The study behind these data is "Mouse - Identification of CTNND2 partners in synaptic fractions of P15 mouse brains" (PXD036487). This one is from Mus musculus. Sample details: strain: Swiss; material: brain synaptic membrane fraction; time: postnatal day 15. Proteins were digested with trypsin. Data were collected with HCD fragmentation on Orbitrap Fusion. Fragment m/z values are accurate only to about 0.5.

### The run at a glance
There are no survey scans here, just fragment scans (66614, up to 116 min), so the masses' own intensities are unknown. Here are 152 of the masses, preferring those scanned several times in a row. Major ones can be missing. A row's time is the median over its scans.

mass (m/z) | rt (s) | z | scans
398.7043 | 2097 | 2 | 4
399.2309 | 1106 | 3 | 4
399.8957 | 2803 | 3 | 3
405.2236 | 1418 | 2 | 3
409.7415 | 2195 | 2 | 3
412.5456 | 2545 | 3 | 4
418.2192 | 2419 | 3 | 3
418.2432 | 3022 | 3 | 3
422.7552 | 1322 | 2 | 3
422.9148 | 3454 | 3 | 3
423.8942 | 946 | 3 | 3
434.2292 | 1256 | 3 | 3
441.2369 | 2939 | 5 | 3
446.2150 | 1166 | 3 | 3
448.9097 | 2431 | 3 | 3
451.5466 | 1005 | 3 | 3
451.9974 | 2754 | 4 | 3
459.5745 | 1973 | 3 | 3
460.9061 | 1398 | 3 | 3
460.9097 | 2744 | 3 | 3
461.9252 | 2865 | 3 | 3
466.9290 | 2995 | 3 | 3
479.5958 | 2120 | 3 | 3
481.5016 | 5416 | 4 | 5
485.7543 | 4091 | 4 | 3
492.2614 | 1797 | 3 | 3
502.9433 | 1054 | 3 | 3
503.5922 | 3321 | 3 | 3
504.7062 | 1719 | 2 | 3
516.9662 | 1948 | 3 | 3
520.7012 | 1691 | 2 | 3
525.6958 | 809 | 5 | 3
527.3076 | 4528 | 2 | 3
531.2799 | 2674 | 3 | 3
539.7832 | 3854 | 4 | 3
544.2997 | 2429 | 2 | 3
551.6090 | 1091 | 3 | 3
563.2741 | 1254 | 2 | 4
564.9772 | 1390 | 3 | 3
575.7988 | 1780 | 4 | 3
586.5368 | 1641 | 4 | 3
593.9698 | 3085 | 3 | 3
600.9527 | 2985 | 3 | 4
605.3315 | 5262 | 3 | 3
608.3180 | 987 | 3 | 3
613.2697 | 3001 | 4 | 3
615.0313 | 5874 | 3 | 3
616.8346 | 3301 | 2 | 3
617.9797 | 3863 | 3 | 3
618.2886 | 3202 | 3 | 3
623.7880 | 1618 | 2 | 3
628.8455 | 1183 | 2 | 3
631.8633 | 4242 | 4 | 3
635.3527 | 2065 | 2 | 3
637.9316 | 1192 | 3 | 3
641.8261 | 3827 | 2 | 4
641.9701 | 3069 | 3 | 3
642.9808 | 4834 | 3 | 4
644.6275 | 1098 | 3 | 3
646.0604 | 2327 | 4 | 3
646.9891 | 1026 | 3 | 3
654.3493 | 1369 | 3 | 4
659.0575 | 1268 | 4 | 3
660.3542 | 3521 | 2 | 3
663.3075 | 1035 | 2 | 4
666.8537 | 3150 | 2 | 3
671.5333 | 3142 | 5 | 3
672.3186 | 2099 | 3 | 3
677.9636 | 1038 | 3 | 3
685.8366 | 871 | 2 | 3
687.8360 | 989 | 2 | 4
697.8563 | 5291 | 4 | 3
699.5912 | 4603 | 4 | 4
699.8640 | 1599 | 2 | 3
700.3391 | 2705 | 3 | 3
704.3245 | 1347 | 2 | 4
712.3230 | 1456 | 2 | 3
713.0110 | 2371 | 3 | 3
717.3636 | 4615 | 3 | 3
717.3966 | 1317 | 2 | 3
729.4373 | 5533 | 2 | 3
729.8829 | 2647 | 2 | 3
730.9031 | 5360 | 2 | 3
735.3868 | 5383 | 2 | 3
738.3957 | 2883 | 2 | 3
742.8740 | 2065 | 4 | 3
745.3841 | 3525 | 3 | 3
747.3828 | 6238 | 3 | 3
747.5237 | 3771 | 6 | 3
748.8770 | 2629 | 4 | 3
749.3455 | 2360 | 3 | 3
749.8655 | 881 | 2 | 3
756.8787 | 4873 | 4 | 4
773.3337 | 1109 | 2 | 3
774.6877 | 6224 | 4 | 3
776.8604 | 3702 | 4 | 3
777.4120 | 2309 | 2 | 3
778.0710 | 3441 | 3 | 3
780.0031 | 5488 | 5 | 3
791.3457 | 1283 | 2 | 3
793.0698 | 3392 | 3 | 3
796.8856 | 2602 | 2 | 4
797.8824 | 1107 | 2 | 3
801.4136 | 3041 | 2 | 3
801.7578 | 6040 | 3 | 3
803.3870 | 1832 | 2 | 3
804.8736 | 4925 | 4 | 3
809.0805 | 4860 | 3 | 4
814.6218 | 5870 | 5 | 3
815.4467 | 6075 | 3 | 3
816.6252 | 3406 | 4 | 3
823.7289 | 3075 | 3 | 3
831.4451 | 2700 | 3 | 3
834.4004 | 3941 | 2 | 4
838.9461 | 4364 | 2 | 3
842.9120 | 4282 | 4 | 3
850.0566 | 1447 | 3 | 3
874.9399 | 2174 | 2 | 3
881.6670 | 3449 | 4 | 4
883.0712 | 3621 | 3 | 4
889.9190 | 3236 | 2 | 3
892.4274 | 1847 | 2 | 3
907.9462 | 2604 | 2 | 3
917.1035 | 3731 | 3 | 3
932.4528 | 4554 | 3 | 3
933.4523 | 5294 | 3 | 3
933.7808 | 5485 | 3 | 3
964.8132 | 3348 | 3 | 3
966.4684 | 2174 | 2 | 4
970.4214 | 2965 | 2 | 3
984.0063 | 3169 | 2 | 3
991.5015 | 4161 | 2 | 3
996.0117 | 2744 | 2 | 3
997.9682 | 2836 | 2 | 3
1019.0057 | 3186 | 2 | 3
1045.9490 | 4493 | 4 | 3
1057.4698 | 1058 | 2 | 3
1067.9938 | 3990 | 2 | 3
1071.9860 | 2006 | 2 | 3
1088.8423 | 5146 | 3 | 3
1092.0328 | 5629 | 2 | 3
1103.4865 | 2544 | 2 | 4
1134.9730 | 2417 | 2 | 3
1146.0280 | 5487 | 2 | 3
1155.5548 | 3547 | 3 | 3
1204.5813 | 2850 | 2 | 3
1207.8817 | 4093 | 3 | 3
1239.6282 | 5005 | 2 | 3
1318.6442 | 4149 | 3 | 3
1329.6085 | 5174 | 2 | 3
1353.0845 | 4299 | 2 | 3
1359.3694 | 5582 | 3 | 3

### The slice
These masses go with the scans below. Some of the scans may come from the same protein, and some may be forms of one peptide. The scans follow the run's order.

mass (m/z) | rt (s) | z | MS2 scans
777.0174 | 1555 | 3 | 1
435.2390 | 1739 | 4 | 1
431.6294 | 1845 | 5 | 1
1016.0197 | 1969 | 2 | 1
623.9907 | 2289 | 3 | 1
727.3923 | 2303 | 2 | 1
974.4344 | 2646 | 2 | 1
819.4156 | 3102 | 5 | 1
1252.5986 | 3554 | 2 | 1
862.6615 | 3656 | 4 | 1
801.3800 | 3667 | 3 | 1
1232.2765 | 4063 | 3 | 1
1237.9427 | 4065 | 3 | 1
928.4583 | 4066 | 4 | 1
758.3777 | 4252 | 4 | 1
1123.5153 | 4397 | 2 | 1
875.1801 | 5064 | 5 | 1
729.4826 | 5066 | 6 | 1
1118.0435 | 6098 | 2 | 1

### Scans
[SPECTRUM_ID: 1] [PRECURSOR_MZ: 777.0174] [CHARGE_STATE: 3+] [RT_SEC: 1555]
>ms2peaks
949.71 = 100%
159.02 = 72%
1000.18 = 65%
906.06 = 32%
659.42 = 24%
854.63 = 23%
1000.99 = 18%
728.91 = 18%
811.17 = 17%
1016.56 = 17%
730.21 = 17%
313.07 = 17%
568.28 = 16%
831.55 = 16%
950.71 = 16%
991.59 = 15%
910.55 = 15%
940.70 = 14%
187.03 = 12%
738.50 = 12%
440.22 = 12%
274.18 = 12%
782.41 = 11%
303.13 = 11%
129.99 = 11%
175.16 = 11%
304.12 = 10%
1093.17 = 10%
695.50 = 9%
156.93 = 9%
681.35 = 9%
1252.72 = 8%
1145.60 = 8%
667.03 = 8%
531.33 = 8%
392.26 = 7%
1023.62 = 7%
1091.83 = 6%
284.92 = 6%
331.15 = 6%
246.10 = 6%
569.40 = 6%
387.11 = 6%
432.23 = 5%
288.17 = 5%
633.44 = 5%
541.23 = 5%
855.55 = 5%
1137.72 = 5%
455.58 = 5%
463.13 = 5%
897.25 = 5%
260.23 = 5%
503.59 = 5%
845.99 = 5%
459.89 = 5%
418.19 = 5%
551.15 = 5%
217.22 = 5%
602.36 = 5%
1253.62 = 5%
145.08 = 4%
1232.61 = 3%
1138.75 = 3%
Sequences that fit:
#1 GSWTSCSSGSHDNIQTIQHQR	firm, 99%
Protein: Rap guanine nucleotide exchange factor 2 (Rapgef2, Q8CHG7)
Assignments: 145.08 b2 | 159.02 imm W | 175.16 y1 | 303.13 y2 | 313.07 b3-H2O | 331.15 b3 | 432.23 b4 | 440.22 y3 | 568.28 y4 | 681.35 y5 | 695.50 y11 2+ | 782.41 y6 | 811.17 y14 2+ | 854.63 y15 2+ | 906.06 y16 2+ | 910.55 y7 | 949.71 y17 2+ | 1000.18 y18 2+ | 1023.62 y8 | 1093.17 y19 2+ | 1137.72 y9 | 1138.75 y9 isotope | 1252.72 y10 | 1253.62 y10 isotope

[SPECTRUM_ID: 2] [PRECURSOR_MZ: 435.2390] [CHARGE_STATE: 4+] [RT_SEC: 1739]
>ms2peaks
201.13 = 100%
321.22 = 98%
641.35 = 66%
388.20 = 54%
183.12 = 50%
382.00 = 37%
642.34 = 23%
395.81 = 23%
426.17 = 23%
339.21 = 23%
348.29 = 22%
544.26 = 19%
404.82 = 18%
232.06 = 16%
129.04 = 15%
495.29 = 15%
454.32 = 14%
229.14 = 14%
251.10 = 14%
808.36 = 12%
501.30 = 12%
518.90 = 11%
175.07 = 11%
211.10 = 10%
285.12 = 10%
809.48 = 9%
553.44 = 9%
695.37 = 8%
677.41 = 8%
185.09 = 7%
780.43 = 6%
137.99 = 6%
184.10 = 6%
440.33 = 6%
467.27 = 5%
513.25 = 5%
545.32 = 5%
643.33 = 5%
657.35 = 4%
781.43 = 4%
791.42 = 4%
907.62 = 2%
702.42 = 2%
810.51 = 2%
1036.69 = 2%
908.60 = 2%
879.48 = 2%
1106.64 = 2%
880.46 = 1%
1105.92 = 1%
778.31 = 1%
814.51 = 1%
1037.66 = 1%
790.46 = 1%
Sequences that fit:
#1 QRHSVSIVESNLGVGR	firm, 99%
Protein: Rap guanine nucleotide exchange factor 2 (Rapgef2, Q8CHG7)
Assignments: 175.07 y1 | 232.06 y2 | 251.10 y5 2+ | 285.12 b2 | 348.29 b6 2+ | 388.20 y4 | 395.81 b7-H2O 2+ | 404.82 b7 2+ | 454.32 b8 2+ | 501.30 y5 | 513.25 y10-H2O 2+ | 518.90 b9 2+ | 553.44 b10-H2O 2+ | 677.41 b6-H2O | 702.42 y7 | 780.43 a7 | 791.42 b7-NH3 | 808.36 b7 | 907.62 b8

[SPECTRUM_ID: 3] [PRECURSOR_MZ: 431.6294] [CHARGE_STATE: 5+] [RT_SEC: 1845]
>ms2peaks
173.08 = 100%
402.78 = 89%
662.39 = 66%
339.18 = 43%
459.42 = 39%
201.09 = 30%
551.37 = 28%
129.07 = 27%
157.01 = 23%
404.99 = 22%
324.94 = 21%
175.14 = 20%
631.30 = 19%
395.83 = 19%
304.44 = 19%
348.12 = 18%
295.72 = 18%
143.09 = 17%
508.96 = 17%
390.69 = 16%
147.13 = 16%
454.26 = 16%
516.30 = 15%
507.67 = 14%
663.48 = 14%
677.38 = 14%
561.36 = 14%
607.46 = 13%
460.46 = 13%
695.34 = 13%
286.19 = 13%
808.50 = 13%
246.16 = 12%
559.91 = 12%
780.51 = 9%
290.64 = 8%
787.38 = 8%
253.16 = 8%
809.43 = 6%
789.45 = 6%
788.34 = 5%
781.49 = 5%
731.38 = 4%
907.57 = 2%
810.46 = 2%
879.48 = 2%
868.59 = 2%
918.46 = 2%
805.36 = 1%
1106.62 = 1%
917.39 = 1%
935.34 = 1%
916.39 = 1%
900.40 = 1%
Relative to scan 2, the neutral mass is about 416.18 Da heavier. The peaks in common include that scan's b6 2+, b7, b7 2+, b8, b8 2+ and y1. Moved by the same mass, divided by the ion's charge: that scan's y5 2+ to 459.42 (y8 2+ here).
Sequences that fit:
#1 QRHSVSIVESNLGVGRMER	firm, 99%
Protein: Rap guanine nucleotide exchange factor 2 (Rapgef2, Q8CHG7)
Assignments: 143.09 b2 2+ | 175.14 y1 | 286.19 y2-H2O | 324.94 y5 2+ | 348.12 b6 2+ | 402.78 y7 2+ | 404.99 b7 2+ | 454.26 b8 2+ | 459.42 y8 2+ | 516.30 y9 2+ or y14 3+ | 559.91 y10 2+ | 631.30 y5-NH3 | 677.38 b6-H2O | 695.34 b6 | 780.51 a7 | 787.38 y7-NH3 | 788.34 y7-NH3 isotope | 808.50 b7 | 809.43 b7 isotope | 879.48 a8 | 907.57 b8

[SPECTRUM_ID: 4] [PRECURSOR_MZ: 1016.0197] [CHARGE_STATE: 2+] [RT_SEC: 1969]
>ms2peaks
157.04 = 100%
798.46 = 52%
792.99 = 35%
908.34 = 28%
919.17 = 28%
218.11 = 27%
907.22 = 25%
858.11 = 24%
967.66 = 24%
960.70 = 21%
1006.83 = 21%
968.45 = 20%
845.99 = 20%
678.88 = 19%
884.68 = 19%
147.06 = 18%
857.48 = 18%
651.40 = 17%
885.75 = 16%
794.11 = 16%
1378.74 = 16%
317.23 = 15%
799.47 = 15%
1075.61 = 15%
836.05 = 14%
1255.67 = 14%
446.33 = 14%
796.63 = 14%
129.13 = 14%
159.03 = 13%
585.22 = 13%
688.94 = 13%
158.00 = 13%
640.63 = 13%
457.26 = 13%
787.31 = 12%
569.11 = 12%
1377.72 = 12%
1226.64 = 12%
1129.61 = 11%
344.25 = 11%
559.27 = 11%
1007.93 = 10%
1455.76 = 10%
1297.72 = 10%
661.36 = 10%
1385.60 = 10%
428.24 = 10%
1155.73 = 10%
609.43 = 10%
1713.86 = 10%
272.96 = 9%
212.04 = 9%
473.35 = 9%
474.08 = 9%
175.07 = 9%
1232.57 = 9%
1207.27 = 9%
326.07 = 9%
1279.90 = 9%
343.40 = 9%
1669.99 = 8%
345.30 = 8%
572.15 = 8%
Sequences that fit:
#1 SQGAIQGRPPYAASAEEVAK with an M+1 precursor	good, 90%
#2 QSETIEQLERKLANEDK	speculative, 5%
Protein: Constitutive coactivator of PPAR-gamma-like protein 1 (FAM120A, Q6A0A9)
Assignments, assuming the first: 129.13 y1-H2O | 147.06 y1 | 218.11 y2 | 272.96 b3 | 317.23 y3 | 326.07 b4-H2O | 344.25 b4 | 428.24 y4-H2O | 446.33 y4 | 457.26 b5 | 585.22 b6 | 787.31 y8-NH3 or y15 2+ | 792.99 b16 2+ | 798.46 b8 | 799.47 b8 isotope | 857.48 y9-H2O or b17 2+ | 1006.83 precursor-H2O 2+ | 1155.73 b11 | 1226.64 b12 | 1232.57 y12 | 1297.72 b13 | 1455.76 b15 | 1713.86 b17

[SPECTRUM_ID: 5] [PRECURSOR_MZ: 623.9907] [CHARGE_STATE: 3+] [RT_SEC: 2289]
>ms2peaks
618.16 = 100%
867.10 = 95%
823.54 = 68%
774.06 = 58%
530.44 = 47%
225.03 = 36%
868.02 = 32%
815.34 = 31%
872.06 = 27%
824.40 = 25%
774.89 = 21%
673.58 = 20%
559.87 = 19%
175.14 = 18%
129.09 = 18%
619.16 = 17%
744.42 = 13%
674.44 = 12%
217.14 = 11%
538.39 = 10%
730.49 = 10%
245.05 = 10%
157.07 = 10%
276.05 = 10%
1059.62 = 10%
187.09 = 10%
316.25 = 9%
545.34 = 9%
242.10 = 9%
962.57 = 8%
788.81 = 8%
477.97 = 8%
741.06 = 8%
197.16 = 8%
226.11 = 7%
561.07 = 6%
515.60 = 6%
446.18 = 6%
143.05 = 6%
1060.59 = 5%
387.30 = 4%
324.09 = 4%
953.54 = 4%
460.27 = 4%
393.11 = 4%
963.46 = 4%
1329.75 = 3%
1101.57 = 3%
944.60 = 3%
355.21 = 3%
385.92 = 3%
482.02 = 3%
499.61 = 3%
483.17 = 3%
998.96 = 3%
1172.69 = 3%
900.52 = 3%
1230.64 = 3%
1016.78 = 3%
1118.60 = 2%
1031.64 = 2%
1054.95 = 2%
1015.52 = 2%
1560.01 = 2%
Sequences that fit:
#1 HSVSIVESNLGVGRMER	firm, 99%
Protein: Rap guanine nucleotide exchange factor 2 (Rapgef2, Q8CHG7)
Assignments: 157.07 y1-H2O | 175.14 y1 | 197.16 a2 | 225.03 b2 | 324.09 b3 | 393.11 b4-H2O | 559.87 y10 2+ | 618.16 precursor-H2O 3+ | 730.49 y13 2+ | 774.06 y14 2+ | 823.54 y15 2+ | 867.10 y16 2+ | 900.52 y8-NH3 | 953.54 b9 | 1031.64 y9 | 1101.57 y10-NH3 | 1118.60 y10 | 1230.64 y11-NH3 | 1329.75 y12-NH3

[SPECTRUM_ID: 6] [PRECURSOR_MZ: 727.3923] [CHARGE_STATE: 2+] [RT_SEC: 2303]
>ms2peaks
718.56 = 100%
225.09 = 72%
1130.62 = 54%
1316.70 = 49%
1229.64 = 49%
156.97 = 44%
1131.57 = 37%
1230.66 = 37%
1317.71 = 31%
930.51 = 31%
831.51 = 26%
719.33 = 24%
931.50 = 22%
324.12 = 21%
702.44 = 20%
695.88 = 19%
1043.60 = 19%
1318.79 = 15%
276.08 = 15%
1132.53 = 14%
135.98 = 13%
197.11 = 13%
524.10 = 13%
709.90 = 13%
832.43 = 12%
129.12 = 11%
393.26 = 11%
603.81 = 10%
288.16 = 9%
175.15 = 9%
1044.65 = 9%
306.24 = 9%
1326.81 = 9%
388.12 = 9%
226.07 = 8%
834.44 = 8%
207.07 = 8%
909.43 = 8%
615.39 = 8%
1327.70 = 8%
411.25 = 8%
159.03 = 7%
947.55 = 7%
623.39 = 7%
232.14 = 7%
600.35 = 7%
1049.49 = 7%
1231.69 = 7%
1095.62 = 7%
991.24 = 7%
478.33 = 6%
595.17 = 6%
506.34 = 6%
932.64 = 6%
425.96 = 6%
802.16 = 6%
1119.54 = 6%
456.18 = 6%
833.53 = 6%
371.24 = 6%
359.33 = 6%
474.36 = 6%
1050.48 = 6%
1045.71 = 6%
Against scan 2, this peptide measures about 284.16 Da lighter. Shared peaks include that scan's y1, y2, y4 and y7. Shifted by that mass: that scan's b8 to 623.39 (b6 here).
Sequences that fit:
#1 HSVSIVESNLGVGR	firm, 99%
Protein: Rap guanine nucleotide exchange factor 2 (Rapgef2, Q8CHG7)
Assignments: 175.15 y1 | 197.11 a2 | 207.07 b2-H2O | 225.09 b2 | 232.14 y2 | 306.24 b3-H2O | 324.12 b3 | 371.24 y4-NH3 | 388.12 y4 | 393.26 b4-H2O | 411.25 b4 | 506.34 b5-H2O | 615.39 y6 | 623.39 b6 | 702.44 y7 | 718.56 precursor-H2O 2+ | 831.51 y8 | 832.43 y8 isotope | 930.51 y9 | 931.50 y9 isotope | 1043.60 y10 | 1044.65 y10 isotope | 1049.49 b10-NH3 | 1050.48 b10-NH3 isotope | 1095.62 a11 | 1130.62 y11 | 1131.57 y11 isotope | 1229.64 y12 | 1230.66 y12 isotope | 1316.70 y13 | 1317.71 y13 isotope

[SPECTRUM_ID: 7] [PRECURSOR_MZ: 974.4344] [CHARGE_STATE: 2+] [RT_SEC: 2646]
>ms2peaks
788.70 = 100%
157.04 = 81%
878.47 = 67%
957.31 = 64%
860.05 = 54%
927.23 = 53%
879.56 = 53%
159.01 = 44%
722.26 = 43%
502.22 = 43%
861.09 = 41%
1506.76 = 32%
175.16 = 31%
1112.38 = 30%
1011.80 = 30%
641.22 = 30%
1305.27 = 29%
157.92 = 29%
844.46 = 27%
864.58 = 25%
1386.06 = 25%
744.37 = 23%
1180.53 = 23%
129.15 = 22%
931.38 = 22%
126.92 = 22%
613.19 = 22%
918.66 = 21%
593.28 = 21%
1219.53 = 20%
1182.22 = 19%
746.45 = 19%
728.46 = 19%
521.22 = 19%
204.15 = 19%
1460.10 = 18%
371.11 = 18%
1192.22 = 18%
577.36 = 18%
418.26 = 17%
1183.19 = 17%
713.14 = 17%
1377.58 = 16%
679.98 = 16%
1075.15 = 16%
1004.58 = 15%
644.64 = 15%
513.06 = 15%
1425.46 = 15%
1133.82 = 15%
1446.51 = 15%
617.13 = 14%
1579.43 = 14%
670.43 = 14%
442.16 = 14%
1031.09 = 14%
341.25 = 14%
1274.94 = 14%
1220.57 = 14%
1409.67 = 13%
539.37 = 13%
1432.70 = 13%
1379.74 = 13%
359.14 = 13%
Sequences that fit:
#1 SPGEAGTESQMEELPTER	firm, 99%
Protein: Protein phosphatase 1 regulatory subunit 3F (Ppp1r3f, Q9JIG4)
Assignments: 157.04 a2 | 175.16 y1 | 371.11 b4 | 442.16 b5 | 502.22 y4 | 744.37 y6 | 1004.58 y8 | 1219.53 y10 | 1220.57 y10 isotope | 1432.70 y12-NH3 | 1446.51 b14 | 1506.76 y13

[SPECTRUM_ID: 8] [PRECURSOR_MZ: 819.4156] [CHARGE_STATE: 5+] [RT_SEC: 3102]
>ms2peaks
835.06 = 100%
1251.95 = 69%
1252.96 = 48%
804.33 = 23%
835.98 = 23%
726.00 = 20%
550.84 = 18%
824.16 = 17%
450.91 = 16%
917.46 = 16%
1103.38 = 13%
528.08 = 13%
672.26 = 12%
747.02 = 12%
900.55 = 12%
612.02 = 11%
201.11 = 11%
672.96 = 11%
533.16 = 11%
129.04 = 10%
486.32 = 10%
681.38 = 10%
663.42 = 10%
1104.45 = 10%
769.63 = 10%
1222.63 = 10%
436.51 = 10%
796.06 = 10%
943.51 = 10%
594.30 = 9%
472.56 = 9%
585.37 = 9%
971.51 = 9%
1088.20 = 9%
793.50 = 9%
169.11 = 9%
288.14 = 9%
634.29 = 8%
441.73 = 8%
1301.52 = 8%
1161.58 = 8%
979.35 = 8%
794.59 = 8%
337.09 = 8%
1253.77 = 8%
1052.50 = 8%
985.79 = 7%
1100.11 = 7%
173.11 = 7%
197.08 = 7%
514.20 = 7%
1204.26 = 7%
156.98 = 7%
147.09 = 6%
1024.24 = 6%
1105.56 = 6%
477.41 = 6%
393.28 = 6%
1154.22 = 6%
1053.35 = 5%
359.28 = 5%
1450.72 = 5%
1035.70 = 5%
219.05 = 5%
Sequences that fit:
#1 RGGKDVSAEAESSSMVPVTTEEAKPVPMPAHIAVTPSTTK	firm, 99%
Protein: Rap guanine nucleotide exchange factor 2 (Rapgef2, Q8CHG7)
Assignments: 129.04 a1 or y1-H2O | 147.09 y1 | 197.08 b2-NH3 | 450.91 b9 2+ | 514.20 b5 | 533.16 y5 | 550.84 b11 2+ | 585.37 a6 or b12-H2O 2+ | 594.30 b12 2+ | 612.02 y12 2+ | 634.29 y6 | 672.26 a7 or b14-H2O 2+ | 681.38 b14 2+ | 726.00 y14 2+ | 747.02 b15 2+ | 769.63 y22 3+ | 804.33 y8 | 824.16 y16 2+ | 835.06 y24 3+ | 900.55 b9 or y9-NH3 | 917.46 y9 | 943.51 a10 | 971.51 b10 | 1052.50 y20 2+ | 1103.38 y21 2+ | 1222.63 y12 | 1251.95 y24 2+ | 1301.52 y25 2+ | 1450.72 y14

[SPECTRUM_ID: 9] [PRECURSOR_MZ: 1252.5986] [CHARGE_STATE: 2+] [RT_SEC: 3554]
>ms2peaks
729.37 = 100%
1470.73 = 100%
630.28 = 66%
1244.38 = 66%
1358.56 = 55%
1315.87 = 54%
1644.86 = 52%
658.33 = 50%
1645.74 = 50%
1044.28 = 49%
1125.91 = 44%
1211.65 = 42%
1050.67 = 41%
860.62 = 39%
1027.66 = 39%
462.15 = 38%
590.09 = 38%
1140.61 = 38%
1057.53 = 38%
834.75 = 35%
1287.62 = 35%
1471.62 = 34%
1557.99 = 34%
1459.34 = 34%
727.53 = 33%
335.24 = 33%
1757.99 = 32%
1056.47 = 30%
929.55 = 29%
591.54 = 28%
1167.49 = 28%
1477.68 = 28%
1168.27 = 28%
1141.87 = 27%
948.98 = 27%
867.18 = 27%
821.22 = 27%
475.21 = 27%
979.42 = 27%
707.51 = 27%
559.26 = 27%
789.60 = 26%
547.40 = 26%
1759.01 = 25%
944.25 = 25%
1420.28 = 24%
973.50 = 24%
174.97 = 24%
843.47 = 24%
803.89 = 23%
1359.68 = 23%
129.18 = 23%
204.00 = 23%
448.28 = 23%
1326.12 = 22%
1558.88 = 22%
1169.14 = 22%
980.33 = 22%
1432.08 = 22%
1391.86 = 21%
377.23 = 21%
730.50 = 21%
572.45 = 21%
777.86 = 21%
Sequences that fit:
#1 GLYAAATVISSPSTEELSHDQGDR	firm, 99%
Protein: Rap guanine nucleotide exchange factor 2 (Rapgef2, Q8CHG7)
Assignments: 174.97 y1 | 377.23 a4 | 448.28 a5 | 475.21 y4 | 547.40 b6 | 572.45 y5-H2O | 590.09 y5 | 727.53 y6 | 729.37 b8-H2O | 730.50 b8-H2O isotope | 860.62 b9 | 929.55 b10-H2O | 1050.67 y20 2+ | 1056.47 y9 | 1167.49 y10-H2O or y22 2+ | 1470.73 y13 | 1471.62 y13 isotope | 1557.99 y14 | 1558.88 y14 isotope | 1644.86 y15 | 1645.74 y15 isotope | 1757.99 y16 | 1759.01 y16 isotope

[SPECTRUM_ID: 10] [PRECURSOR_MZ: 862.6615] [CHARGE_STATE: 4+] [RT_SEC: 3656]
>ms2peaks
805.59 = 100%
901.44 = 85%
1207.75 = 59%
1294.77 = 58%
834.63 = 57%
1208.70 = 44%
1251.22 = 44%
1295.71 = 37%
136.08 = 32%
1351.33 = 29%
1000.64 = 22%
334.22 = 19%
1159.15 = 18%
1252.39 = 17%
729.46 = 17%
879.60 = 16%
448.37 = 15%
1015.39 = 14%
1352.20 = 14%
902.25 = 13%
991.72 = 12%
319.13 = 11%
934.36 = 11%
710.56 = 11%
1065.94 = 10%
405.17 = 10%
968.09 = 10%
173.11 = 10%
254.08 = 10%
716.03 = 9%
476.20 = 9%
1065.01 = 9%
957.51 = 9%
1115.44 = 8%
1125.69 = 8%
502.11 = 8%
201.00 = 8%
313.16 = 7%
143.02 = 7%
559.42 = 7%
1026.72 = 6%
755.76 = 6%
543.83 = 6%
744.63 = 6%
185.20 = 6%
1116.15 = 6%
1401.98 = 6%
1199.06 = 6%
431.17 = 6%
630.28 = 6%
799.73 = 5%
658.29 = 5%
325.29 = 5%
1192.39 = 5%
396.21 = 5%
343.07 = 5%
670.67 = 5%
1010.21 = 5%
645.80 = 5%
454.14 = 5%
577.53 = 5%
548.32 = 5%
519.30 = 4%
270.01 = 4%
Sequences that fit:
#1 GLYAAATVISSPSTEELSHDQGDRASLDAADSGR	firm, 99%
Protein: Rap guanine nucleotide exchange factor 2 (Rapgef2, Q8CHG7)
Assignments: 136.08 imm Y | 143.02 a2 | 319.13 y3 | 334.22 b3 | 405.17 b4 | 476.20 b5 | 519.30 a6 | 630.28 b7-H2O | 645.80 y13 2+ | 710.56 y20 3+ | 729.46 b8-H2O | 805.59 y23 3+ | 834.63 y24 3+ | 879.60 y17 2+ | 901.44 y26 3+ | 934.36 y27 3+ | 968.09 y28 3+ | 991.72 y29 3+ or y19-H2O 2+ | 1000.64 y19 2+ | 1015.39 b20 2+ or y30 3+ | 1065.01 y20 2+ | 1115.44 y21 2+ | 1159.15 y22 2+ | 1207.75 y23 2+ | 1251.22 y24 2+ | 1294.77 y25 2+ | 1351.33 y26 2+

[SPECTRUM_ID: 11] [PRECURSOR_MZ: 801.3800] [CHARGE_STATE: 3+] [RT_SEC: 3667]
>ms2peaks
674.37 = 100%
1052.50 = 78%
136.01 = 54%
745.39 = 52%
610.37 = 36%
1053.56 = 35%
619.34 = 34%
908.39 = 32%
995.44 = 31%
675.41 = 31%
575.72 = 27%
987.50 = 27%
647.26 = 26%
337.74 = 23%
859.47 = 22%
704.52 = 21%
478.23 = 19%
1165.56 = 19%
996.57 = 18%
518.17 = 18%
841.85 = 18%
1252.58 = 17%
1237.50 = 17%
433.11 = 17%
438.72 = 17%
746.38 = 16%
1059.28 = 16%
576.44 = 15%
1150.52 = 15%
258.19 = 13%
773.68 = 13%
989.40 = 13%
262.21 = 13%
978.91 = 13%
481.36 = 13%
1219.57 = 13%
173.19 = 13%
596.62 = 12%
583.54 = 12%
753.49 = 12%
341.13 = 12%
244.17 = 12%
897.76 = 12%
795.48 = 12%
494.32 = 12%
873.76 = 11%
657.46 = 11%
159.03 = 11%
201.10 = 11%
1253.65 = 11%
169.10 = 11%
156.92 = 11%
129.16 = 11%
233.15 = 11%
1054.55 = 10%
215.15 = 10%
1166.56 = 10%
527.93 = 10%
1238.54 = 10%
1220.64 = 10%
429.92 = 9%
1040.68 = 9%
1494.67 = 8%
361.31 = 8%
Sequences that fit:
#1 RTLM[Oxidation]EPDQYSLGSYAPVSESR	firm, 99%
Protein: Rap guanine nucleotide exchange factor 2 (Rapgef2, Q8CHG7)
Assignments: 129.16 a1 | 136.01 imm Y | 244.17 y2-H2O | 258.19 b2 | 262.21 y2 | 337.74 y6 2+ | 478.23 y4 | 494.32 b8 2+ | 575.72 b9 2+ | 583.54 y11 2+ | 610.37 b10-H2O 2+ | 619.34 b10 2+ | 647.26 b5 | 674.37 y6 | 675.41 y6 isotope | 704.52 b12 2+ | 745.39 y7 | 746.38 y7 isotope | 795.48 precursor-H2O 3+ | 859.47 b7 | 908.39 y8 | 987.50 b8 | 995.44 y9 | 996.57 y9 isotope | 1052.50 y10 | 1053.56 y10 isotope | 1150.52 b9 | 1165.56 y11 | 1166.56 y11 isotope | 1237.50 b10 | 1238.54 b10 isotope | 1252.58 y12 | 1253.65 y12 isotope | 1494.67 b13

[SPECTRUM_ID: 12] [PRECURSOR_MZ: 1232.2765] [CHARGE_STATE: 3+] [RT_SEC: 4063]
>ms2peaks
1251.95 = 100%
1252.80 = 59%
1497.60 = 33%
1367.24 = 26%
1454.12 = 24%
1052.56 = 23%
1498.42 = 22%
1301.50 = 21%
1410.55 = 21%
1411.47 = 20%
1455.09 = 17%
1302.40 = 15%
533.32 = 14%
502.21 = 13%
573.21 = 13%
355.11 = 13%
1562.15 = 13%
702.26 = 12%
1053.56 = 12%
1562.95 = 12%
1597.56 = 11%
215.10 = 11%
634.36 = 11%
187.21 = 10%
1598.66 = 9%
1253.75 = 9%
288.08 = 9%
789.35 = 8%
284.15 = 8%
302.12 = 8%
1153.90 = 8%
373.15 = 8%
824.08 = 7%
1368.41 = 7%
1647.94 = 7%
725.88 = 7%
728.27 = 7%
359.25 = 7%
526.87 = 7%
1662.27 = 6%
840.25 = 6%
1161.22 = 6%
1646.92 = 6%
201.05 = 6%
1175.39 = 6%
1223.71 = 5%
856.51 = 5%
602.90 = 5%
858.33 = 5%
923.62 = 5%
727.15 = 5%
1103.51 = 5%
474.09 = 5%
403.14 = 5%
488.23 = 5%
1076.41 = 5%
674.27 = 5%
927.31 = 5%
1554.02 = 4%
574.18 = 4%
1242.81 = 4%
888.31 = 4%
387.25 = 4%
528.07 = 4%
Relative to scan 8, this peptide measures about 398.23 Da lighter. Shared peaks include that scan's y5, y6, y14 2+, y16 2+, y20 2+, y24 2+ and y25 2+. Shifted by that mass: scan 8's b10 to 573.21 (b6 here).
Sequences that fit:
#1 DVSAEAESSSMVPVTTEEAKPVPMPAHIAVTPSTTK	firm, 99%
Protein: Rap guanine nucleotide exchange factor 2 (Rapgef2, Q8CHG7)
Assignments: 187.21 a2 or b4 2+ | 215.10 b2 | 284.15 b3-H2O | 302.12 b3 | 355.11 b4-H2O | 373.15 b4 | 502.21 b5 | 533.32 y5 | 573.21 b6 | 574.18 b6 isotope | 634.36 y6 | 674.27 a7 | 702.26 b7 | 725.88 y14 2+ | 789.35 b8 | 824.08 y16 2+ | 858.33 b9-H2O | 923.62 y18 2+ | 1052.56 y20 2+ | 1076.41 b11-H2O | 1153.90 y22 2+ | 1242.81 y24-H2O 2+ | 1251.95 y24 2+ | 1301.50 y25 2+ | 1410.55 y27 2+ | 1454.12 y28 2+ | 1497.60 y29 2+ | 1562.15 y30 2+ | 1597.56 y31 2+ | 1646.92 y16 | 1647.94 y16 isotope

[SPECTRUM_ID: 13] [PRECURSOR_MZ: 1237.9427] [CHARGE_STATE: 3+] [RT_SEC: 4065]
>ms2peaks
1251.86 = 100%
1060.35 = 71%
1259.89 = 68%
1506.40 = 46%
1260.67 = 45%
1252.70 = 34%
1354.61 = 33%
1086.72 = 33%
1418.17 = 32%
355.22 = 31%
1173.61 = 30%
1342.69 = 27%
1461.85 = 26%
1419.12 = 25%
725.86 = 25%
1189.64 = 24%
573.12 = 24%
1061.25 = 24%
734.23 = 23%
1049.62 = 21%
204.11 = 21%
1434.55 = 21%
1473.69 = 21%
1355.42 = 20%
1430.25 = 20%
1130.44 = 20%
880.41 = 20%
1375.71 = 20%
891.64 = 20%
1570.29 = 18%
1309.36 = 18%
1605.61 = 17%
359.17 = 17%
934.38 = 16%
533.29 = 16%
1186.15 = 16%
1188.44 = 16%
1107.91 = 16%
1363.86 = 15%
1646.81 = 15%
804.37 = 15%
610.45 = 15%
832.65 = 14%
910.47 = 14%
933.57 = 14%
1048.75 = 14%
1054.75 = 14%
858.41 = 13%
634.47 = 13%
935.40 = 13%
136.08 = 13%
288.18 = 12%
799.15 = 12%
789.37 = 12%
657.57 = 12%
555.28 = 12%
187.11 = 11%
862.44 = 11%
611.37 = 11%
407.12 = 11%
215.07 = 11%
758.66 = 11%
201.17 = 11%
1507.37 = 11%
Sequences that fit:
#1 DVSAEAESSSM[Oxidation]VPVTTEEAKPVPMPAHIAVTPSTTK with an M+1 precursor	tentative, 40%
#2 DVSAEAESSSMVPVTTEEAKPVPM[Oxidation]PAHIAVTPSTTK with an M+1 precursor	tentative, 40%
Protein: Rap guanine nucleotide exchange factor 2 (Rapgef2, Q8CHG7)
Assignments, assuming the first: 187.11 a2 or b4 2+ | 215.07 b2 | 355.22 b4-H2O | 533.29 y5 | 555.28 b6-H2O | 573.12 b6 | 634.47 y6 | 725.86 y14 2+ | 789.37 b8 | 804.37 y8 | 858.41 b9-H2O | 933.57 b18 2+ | 1054.75 y10 | 1060.35 b31 3+ | 1251.86 y24 2+ | 1418.17 y27 2+ | 1461.85 y28 2+ | 1506.40 b15 | 1507.37 b15 isotope | 1570.29 y30 2+ | 1605.61 y31 2+ | 1646.81 y16

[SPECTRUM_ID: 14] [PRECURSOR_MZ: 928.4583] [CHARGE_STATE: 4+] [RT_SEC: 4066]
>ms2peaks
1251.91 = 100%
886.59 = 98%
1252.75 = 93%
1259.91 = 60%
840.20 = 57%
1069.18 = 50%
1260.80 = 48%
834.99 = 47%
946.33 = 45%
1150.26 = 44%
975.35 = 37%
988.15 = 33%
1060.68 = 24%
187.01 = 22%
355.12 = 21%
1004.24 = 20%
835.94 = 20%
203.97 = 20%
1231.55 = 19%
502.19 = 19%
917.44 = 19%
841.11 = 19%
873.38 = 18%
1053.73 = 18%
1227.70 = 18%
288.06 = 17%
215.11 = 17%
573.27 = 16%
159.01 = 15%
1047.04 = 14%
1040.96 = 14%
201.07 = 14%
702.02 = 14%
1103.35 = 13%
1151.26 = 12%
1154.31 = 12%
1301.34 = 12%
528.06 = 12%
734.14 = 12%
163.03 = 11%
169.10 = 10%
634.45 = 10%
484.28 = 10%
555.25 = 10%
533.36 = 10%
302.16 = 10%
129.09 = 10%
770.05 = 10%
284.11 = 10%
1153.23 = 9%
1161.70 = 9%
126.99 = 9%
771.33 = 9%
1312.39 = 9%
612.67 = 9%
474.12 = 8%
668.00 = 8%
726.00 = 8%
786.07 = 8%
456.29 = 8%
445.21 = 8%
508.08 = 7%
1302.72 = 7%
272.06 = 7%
Sequences that fit:
#1 DVSAEAESSSM[Oxidation]VPVTTEEAKPVPMPAHIAVTPSTTK	tentative, 50%
#2 DVSAEAESSSMVPVTTEEAKPVPM[Oxidation]PAHIAVTPSTTK	tentative, 40%
Protein: Rap guanine nucleotide exchange factor 2 (Rapgef2, Q8CHG7)
Assignments, assuming the first: 129.09 y1-H2O | 187.01 a2 or b4 2+ | 215.11 b2 | 284.11 b3-H2O | 302.16 b3 | 355.12 b4-H2O | 484.28 b5-H2O | 502.19 b5 | 528.06 y10 2+ | 533.36 y5 | 555.25 b6-H2O | 573.27 b6 | 634.45 y6 | 726.00 y14 2+ | 771.33 b8-H2O | 834.99 y24 3+ | 917.44 y9 | 988.15 y19 2+ | 1004.24 y29 3+ | 1047.04 y30 3+ | 1103.35 y21 2+ | 1251.91 y24 2+ | 1301.34 y25 2+

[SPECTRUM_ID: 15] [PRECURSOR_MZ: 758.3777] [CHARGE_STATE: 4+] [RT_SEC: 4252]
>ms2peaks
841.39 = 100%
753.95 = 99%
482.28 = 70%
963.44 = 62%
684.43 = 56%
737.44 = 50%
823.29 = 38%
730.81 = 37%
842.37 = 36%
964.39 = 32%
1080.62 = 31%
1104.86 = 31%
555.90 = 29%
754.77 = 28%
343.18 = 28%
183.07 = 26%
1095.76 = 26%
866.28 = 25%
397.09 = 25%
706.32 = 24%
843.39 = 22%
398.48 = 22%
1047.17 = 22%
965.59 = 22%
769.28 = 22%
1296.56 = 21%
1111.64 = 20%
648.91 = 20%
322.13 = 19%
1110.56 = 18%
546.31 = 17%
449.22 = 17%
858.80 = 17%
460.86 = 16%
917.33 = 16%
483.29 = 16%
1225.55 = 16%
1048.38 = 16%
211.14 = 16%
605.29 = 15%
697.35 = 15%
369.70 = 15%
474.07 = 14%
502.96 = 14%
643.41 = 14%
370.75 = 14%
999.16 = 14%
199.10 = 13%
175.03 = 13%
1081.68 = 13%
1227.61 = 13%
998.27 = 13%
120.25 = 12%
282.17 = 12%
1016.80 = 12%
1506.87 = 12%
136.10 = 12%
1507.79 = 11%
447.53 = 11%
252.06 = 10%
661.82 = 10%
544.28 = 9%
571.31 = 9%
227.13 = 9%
Sequences that fit:
#1 YREPPPTPPGYVGIPIADFPEGPCHPAR	firm, 99%
Protein: Rap guanine nucleotide exchange factor 2 (Rapgef2, Q8CHG7)
Assignments: 136.10 imm Y | 175.03 y1 | 322.13 b5 2+ | 343.18 y3 | 449.22 b3 | 482.28 y9 2+ | 502.96 y14 3+ | 546.31 b4 | 555.90 y10 2+ | 643.41 b5 | 648.91 y12 2+ | 706.32 b13 2+ | 730.81 y21 3+ | 737.44 y7 | 823.29 b7-H2O or y24-H2O 3+ | 841.39 b7 | 842.37 b7 isotope | 866.28 y8 | 963.44 y9 | 964.39 y9 isotope | 1047.17 y20 2+ | 1095.76 y21 2+ | 1110.56 y10 | 1225.55 y11 | 1227.61 a11 | 1296.56 y12

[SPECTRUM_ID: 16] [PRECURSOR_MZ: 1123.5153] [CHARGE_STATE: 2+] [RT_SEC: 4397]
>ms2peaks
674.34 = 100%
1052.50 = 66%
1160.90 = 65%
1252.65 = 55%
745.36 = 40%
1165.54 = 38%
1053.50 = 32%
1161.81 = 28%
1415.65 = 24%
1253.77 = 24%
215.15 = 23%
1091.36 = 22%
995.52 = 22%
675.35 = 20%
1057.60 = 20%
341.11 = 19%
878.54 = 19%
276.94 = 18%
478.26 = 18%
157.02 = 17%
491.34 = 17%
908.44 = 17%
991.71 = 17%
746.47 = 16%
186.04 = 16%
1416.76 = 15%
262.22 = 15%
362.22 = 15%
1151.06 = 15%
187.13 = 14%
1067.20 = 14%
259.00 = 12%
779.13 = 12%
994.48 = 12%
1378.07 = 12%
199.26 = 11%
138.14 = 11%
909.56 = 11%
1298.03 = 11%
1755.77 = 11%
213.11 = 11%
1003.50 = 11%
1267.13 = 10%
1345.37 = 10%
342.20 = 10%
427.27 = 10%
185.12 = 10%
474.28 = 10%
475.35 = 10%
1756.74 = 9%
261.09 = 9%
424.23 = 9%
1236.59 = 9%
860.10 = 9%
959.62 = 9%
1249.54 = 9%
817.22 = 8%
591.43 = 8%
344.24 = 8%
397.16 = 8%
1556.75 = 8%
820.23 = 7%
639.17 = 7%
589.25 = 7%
Relative to scan 11, the neutral mass is about 156.10 Da lighter. Shared peaks include that scan's y4, y6, y7, y8, y9, y10, y11 and y12. Shifted by that mass: that scan's b5 to 491.34 (b4 here), b9 to 994.48 (b8 here).
Sequences that fit:
#1 TLM[Oxidation]EPDQYSLGSYAPVSESR	firm, 99%
Protein: Rap guanine nucleotide exchange factor 2 (Rapgef2, Q8CHG7)
Assignments: 157.02 y1-H2O | 215.15 b2 | 262.22 y2 | 344.24 b3-H2O | 362.22 b3 | 478.26 y4 | 491.34 b4 | 674.34 y6 | 745.36 y7 | 746.47 y7 isotope | 878.54 y16 2+ | 908.44 y8 | 909.56 y8 isotope | 994.48 b8 | 995.52 y9 | 1052.50 y10 | 1053.50 y10 isotope | 1165.54 y11 | 1252.65 y12 | 1253.77 y12 isotope | 1415.65 y13 | 1416.76 y13 isotope | 1755.77 y16 | 1756.74 y16 isotope

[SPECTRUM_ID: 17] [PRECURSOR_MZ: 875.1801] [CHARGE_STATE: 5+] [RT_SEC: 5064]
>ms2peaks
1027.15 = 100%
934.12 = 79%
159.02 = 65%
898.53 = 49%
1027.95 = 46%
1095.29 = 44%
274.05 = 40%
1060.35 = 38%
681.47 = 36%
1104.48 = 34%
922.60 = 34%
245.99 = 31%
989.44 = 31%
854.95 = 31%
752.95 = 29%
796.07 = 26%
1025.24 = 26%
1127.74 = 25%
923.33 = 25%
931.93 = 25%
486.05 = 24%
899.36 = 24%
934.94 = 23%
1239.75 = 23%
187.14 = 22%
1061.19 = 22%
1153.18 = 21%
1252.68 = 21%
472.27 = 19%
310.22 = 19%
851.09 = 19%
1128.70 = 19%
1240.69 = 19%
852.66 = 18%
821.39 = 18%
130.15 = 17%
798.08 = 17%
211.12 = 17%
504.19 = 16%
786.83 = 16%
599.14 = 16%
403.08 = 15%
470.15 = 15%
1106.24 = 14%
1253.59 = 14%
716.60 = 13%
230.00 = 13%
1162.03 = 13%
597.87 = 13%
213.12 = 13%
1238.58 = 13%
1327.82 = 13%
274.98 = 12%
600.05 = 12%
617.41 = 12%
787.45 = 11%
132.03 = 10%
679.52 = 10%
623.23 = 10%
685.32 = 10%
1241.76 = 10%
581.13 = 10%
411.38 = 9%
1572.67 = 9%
Sequences that fit:
#1 SWETLPFGHTHFDYSGDAASIWASGGHMDQMMFSDHSTK	good, 90%
Protein: Rap guanine nucleotide exchange factor 2 (Rapgef2, Q8CHG7)
Assignments: 130.15 y1-NH3 | 159.02 imm W | 245.99 a2 | 274.05 b2 | 403.08 b3 | 411.38 y7 2+ | 472.27 y4 | 486.05 b4-H2O | 504.19 b4 | 599.14 b5-H2O | 617.41 b5 | 798.08 y13 2+ | 821.39 y7 | 854.95 y15 2+ | 898.53 y16 2+ | 931.93 b16 2+ | 989.44 b17 2+ | 1025.24 b18 2+ | 1027.15 y18 2+ or y28 3+ | 1060.35 b19 2+ | 1095.29 b20-H2O 2+ | 1252.68 y34 3+ | 1327.82 y25 2+

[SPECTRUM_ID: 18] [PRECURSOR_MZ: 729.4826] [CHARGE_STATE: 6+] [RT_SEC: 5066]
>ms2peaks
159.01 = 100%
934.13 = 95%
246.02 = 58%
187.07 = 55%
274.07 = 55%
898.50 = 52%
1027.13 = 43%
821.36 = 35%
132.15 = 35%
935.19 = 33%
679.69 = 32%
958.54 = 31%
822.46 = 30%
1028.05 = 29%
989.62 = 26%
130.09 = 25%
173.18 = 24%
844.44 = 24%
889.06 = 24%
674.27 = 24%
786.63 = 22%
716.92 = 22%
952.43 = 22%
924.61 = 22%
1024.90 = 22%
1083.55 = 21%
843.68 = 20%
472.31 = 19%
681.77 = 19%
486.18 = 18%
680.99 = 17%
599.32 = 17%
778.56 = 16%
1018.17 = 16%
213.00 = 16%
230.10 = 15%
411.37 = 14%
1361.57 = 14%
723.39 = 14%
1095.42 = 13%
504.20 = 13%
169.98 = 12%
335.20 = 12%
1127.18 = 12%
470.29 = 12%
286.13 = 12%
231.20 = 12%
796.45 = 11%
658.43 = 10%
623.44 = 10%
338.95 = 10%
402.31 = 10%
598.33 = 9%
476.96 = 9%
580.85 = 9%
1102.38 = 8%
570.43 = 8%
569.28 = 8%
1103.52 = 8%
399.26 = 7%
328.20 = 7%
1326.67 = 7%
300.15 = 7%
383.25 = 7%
The same neutral mass as scan 17, at another charge and at about the same time. The peaks in common include scan 17's b2, b4, b17 2+, b18 2+, y4, y7, y7 2+ and y16 2+.
Sequences that fit:
#1 SWETLPFGHTHFDYSGDAASIWASGGHMDQMMFSDHSTK	firm, 99%
Protein: Rap guanine nucleotide exchange factor 2 (Rapgef2, Q8CHG7)
Assignments: 130.09 y1-NH3 | 159.01 imm W | 230.10 y2-H2O | 246.02 a2 | 274.07 b2 | 335.20 y3 | 411.37 y7 2+ | 472.31 y4 | 476.96 y8 2+ | 486.18 b4-H2O | 504.20 b4 | 569.28 y5-H2O | 599.32 b5-H2O | 674.27 y6 | 778.56 b13 2+ | 821.36 y7 | 889.06 b24 3+ | 898.50 y16 2+ | 952.43 y8 | 989.62 b17 2+ | 1024.90 b18 2+ | 1027.13 y18 2+ or y28 3+ | 1083.55 y9 or y19 2+ | 1127.18 y20 2+ | 1326.67 y11

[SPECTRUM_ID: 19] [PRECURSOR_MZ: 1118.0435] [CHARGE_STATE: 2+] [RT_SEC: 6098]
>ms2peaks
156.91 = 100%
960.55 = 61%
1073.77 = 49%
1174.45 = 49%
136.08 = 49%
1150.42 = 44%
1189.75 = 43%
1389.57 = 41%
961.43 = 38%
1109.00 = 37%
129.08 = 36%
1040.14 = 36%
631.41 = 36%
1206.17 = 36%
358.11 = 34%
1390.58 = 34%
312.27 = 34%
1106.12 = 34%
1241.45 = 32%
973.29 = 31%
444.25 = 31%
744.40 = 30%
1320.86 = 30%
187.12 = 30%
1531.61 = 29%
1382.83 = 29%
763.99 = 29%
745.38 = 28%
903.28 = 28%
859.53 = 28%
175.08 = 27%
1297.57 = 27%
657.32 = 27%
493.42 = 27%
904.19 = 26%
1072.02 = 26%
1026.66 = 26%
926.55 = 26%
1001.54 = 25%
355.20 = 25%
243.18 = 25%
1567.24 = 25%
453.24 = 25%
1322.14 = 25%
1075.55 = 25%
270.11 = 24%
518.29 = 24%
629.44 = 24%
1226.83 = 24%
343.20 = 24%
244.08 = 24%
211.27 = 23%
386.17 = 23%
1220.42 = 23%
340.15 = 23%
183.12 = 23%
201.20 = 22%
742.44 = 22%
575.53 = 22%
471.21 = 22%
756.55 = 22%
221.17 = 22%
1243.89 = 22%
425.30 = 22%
Sequences that fit:
#1 AAQSLDEMSQTITDLLNEQK	firm, 99%
Protein: RB1-inducible coiled-coil protein 1 (Rb1cc1, Q9ESK9)
Assignments: 129.08 y1-H2O | 243.18 a3 | 340.15 b4-H2O | 358.11 b4 | 386.17 y3-H2O | 453.24 b5-H2O | 471.21 b5 | 518.29 y4 | 631.41 y5 | 744.40 y6 | 859.53 y7 | 960.55 y8 | 961.43 y8 isotope | 1073.77 y9 | 1109.00 precursor-H2O 2+ | 1174.45 y10 | 1389.57 y12 | 1390.58 y12 isotope

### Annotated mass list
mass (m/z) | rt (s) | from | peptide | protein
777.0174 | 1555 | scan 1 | GSWTSCSSGSHDNIQTIQHQR | Rapgef2
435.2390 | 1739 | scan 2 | QRHSVSIVESNLGVGR | Rapgef2
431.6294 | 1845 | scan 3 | QRHSVSIVESNLGVGRMER | Rapgef2
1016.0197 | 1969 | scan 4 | SQGAIQGRPPYAASAEEVAK with an M+1 precursor | FAM120A
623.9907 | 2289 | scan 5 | HSVSIVESNLGVGRMER | Rapgef2
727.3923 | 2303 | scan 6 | HSVSIVESNLGVGR | Rapgef2
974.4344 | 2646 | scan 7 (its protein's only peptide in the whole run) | SPGEAGTESQMEELPTER | Ppp1r3f (rests on one peptide)
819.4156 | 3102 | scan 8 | RGGKDVSAEAESSSMVPVTTEEAKPVPMPAHIAVTPSTTK | Rapgef2
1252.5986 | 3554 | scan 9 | GLYAAATVISSPSTEELSHDQGDR | Rapgef2
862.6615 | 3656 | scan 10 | GLYAAATVISSPSTEELSHDQGDRASLDAADSGR | Rapgef2
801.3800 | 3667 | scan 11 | RTLM[Oxidation]EPDQYSLGSYAPVSESR | Rapgef2
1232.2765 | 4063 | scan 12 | DVSAEAESSSMVPVTTEEAKPVPMPAHIAVTPSTTK | Rapgef2
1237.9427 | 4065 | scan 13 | DVSAEAESSSM[Oxidation]VPVTTEEAKPVPMPAHIAVTPSTTK with an M+1 precursor (site uncertain) | Rapgef2
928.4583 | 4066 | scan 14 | DVSAEAESSSM[Oxidation]VPVTTEEAKPVPMPAHIAVTPSTTK (site uncertain) | Rapgef2
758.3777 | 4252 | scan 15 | YREPPPTPPGYVGIPIADFPEGPCHPAR | Rapgef2
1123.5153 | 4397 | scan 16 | TLM[Oxidation]EPDQYSLGSYAPVSESR | Rapgef2
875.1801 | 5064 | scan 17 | SWETLPFGHTHFDYSGDAASIWASGGHMDQMMFSDHSTK | Rapgef2
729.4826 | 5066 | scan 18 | SWETLPFGHTHFDYSGDAASIWASGGHMDQMMFSDHSTK | Rapgef2
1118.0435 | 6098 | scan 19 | AAQSLDEMSQTITDLLNEQK | Rb1cc1

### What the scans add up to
- Scans 1, 2, 3, 5, 6, 8, 9, 10, 11, 12, 13, 14, 15, 16, 17 and 18: 13 peptides of Rap guanine nucleotide exchange factor 2 (Rapgef2, Q8CHG7). These scans cover residues 1172-1305, 1346-1385 and 1395-1422 of its 1496 residues.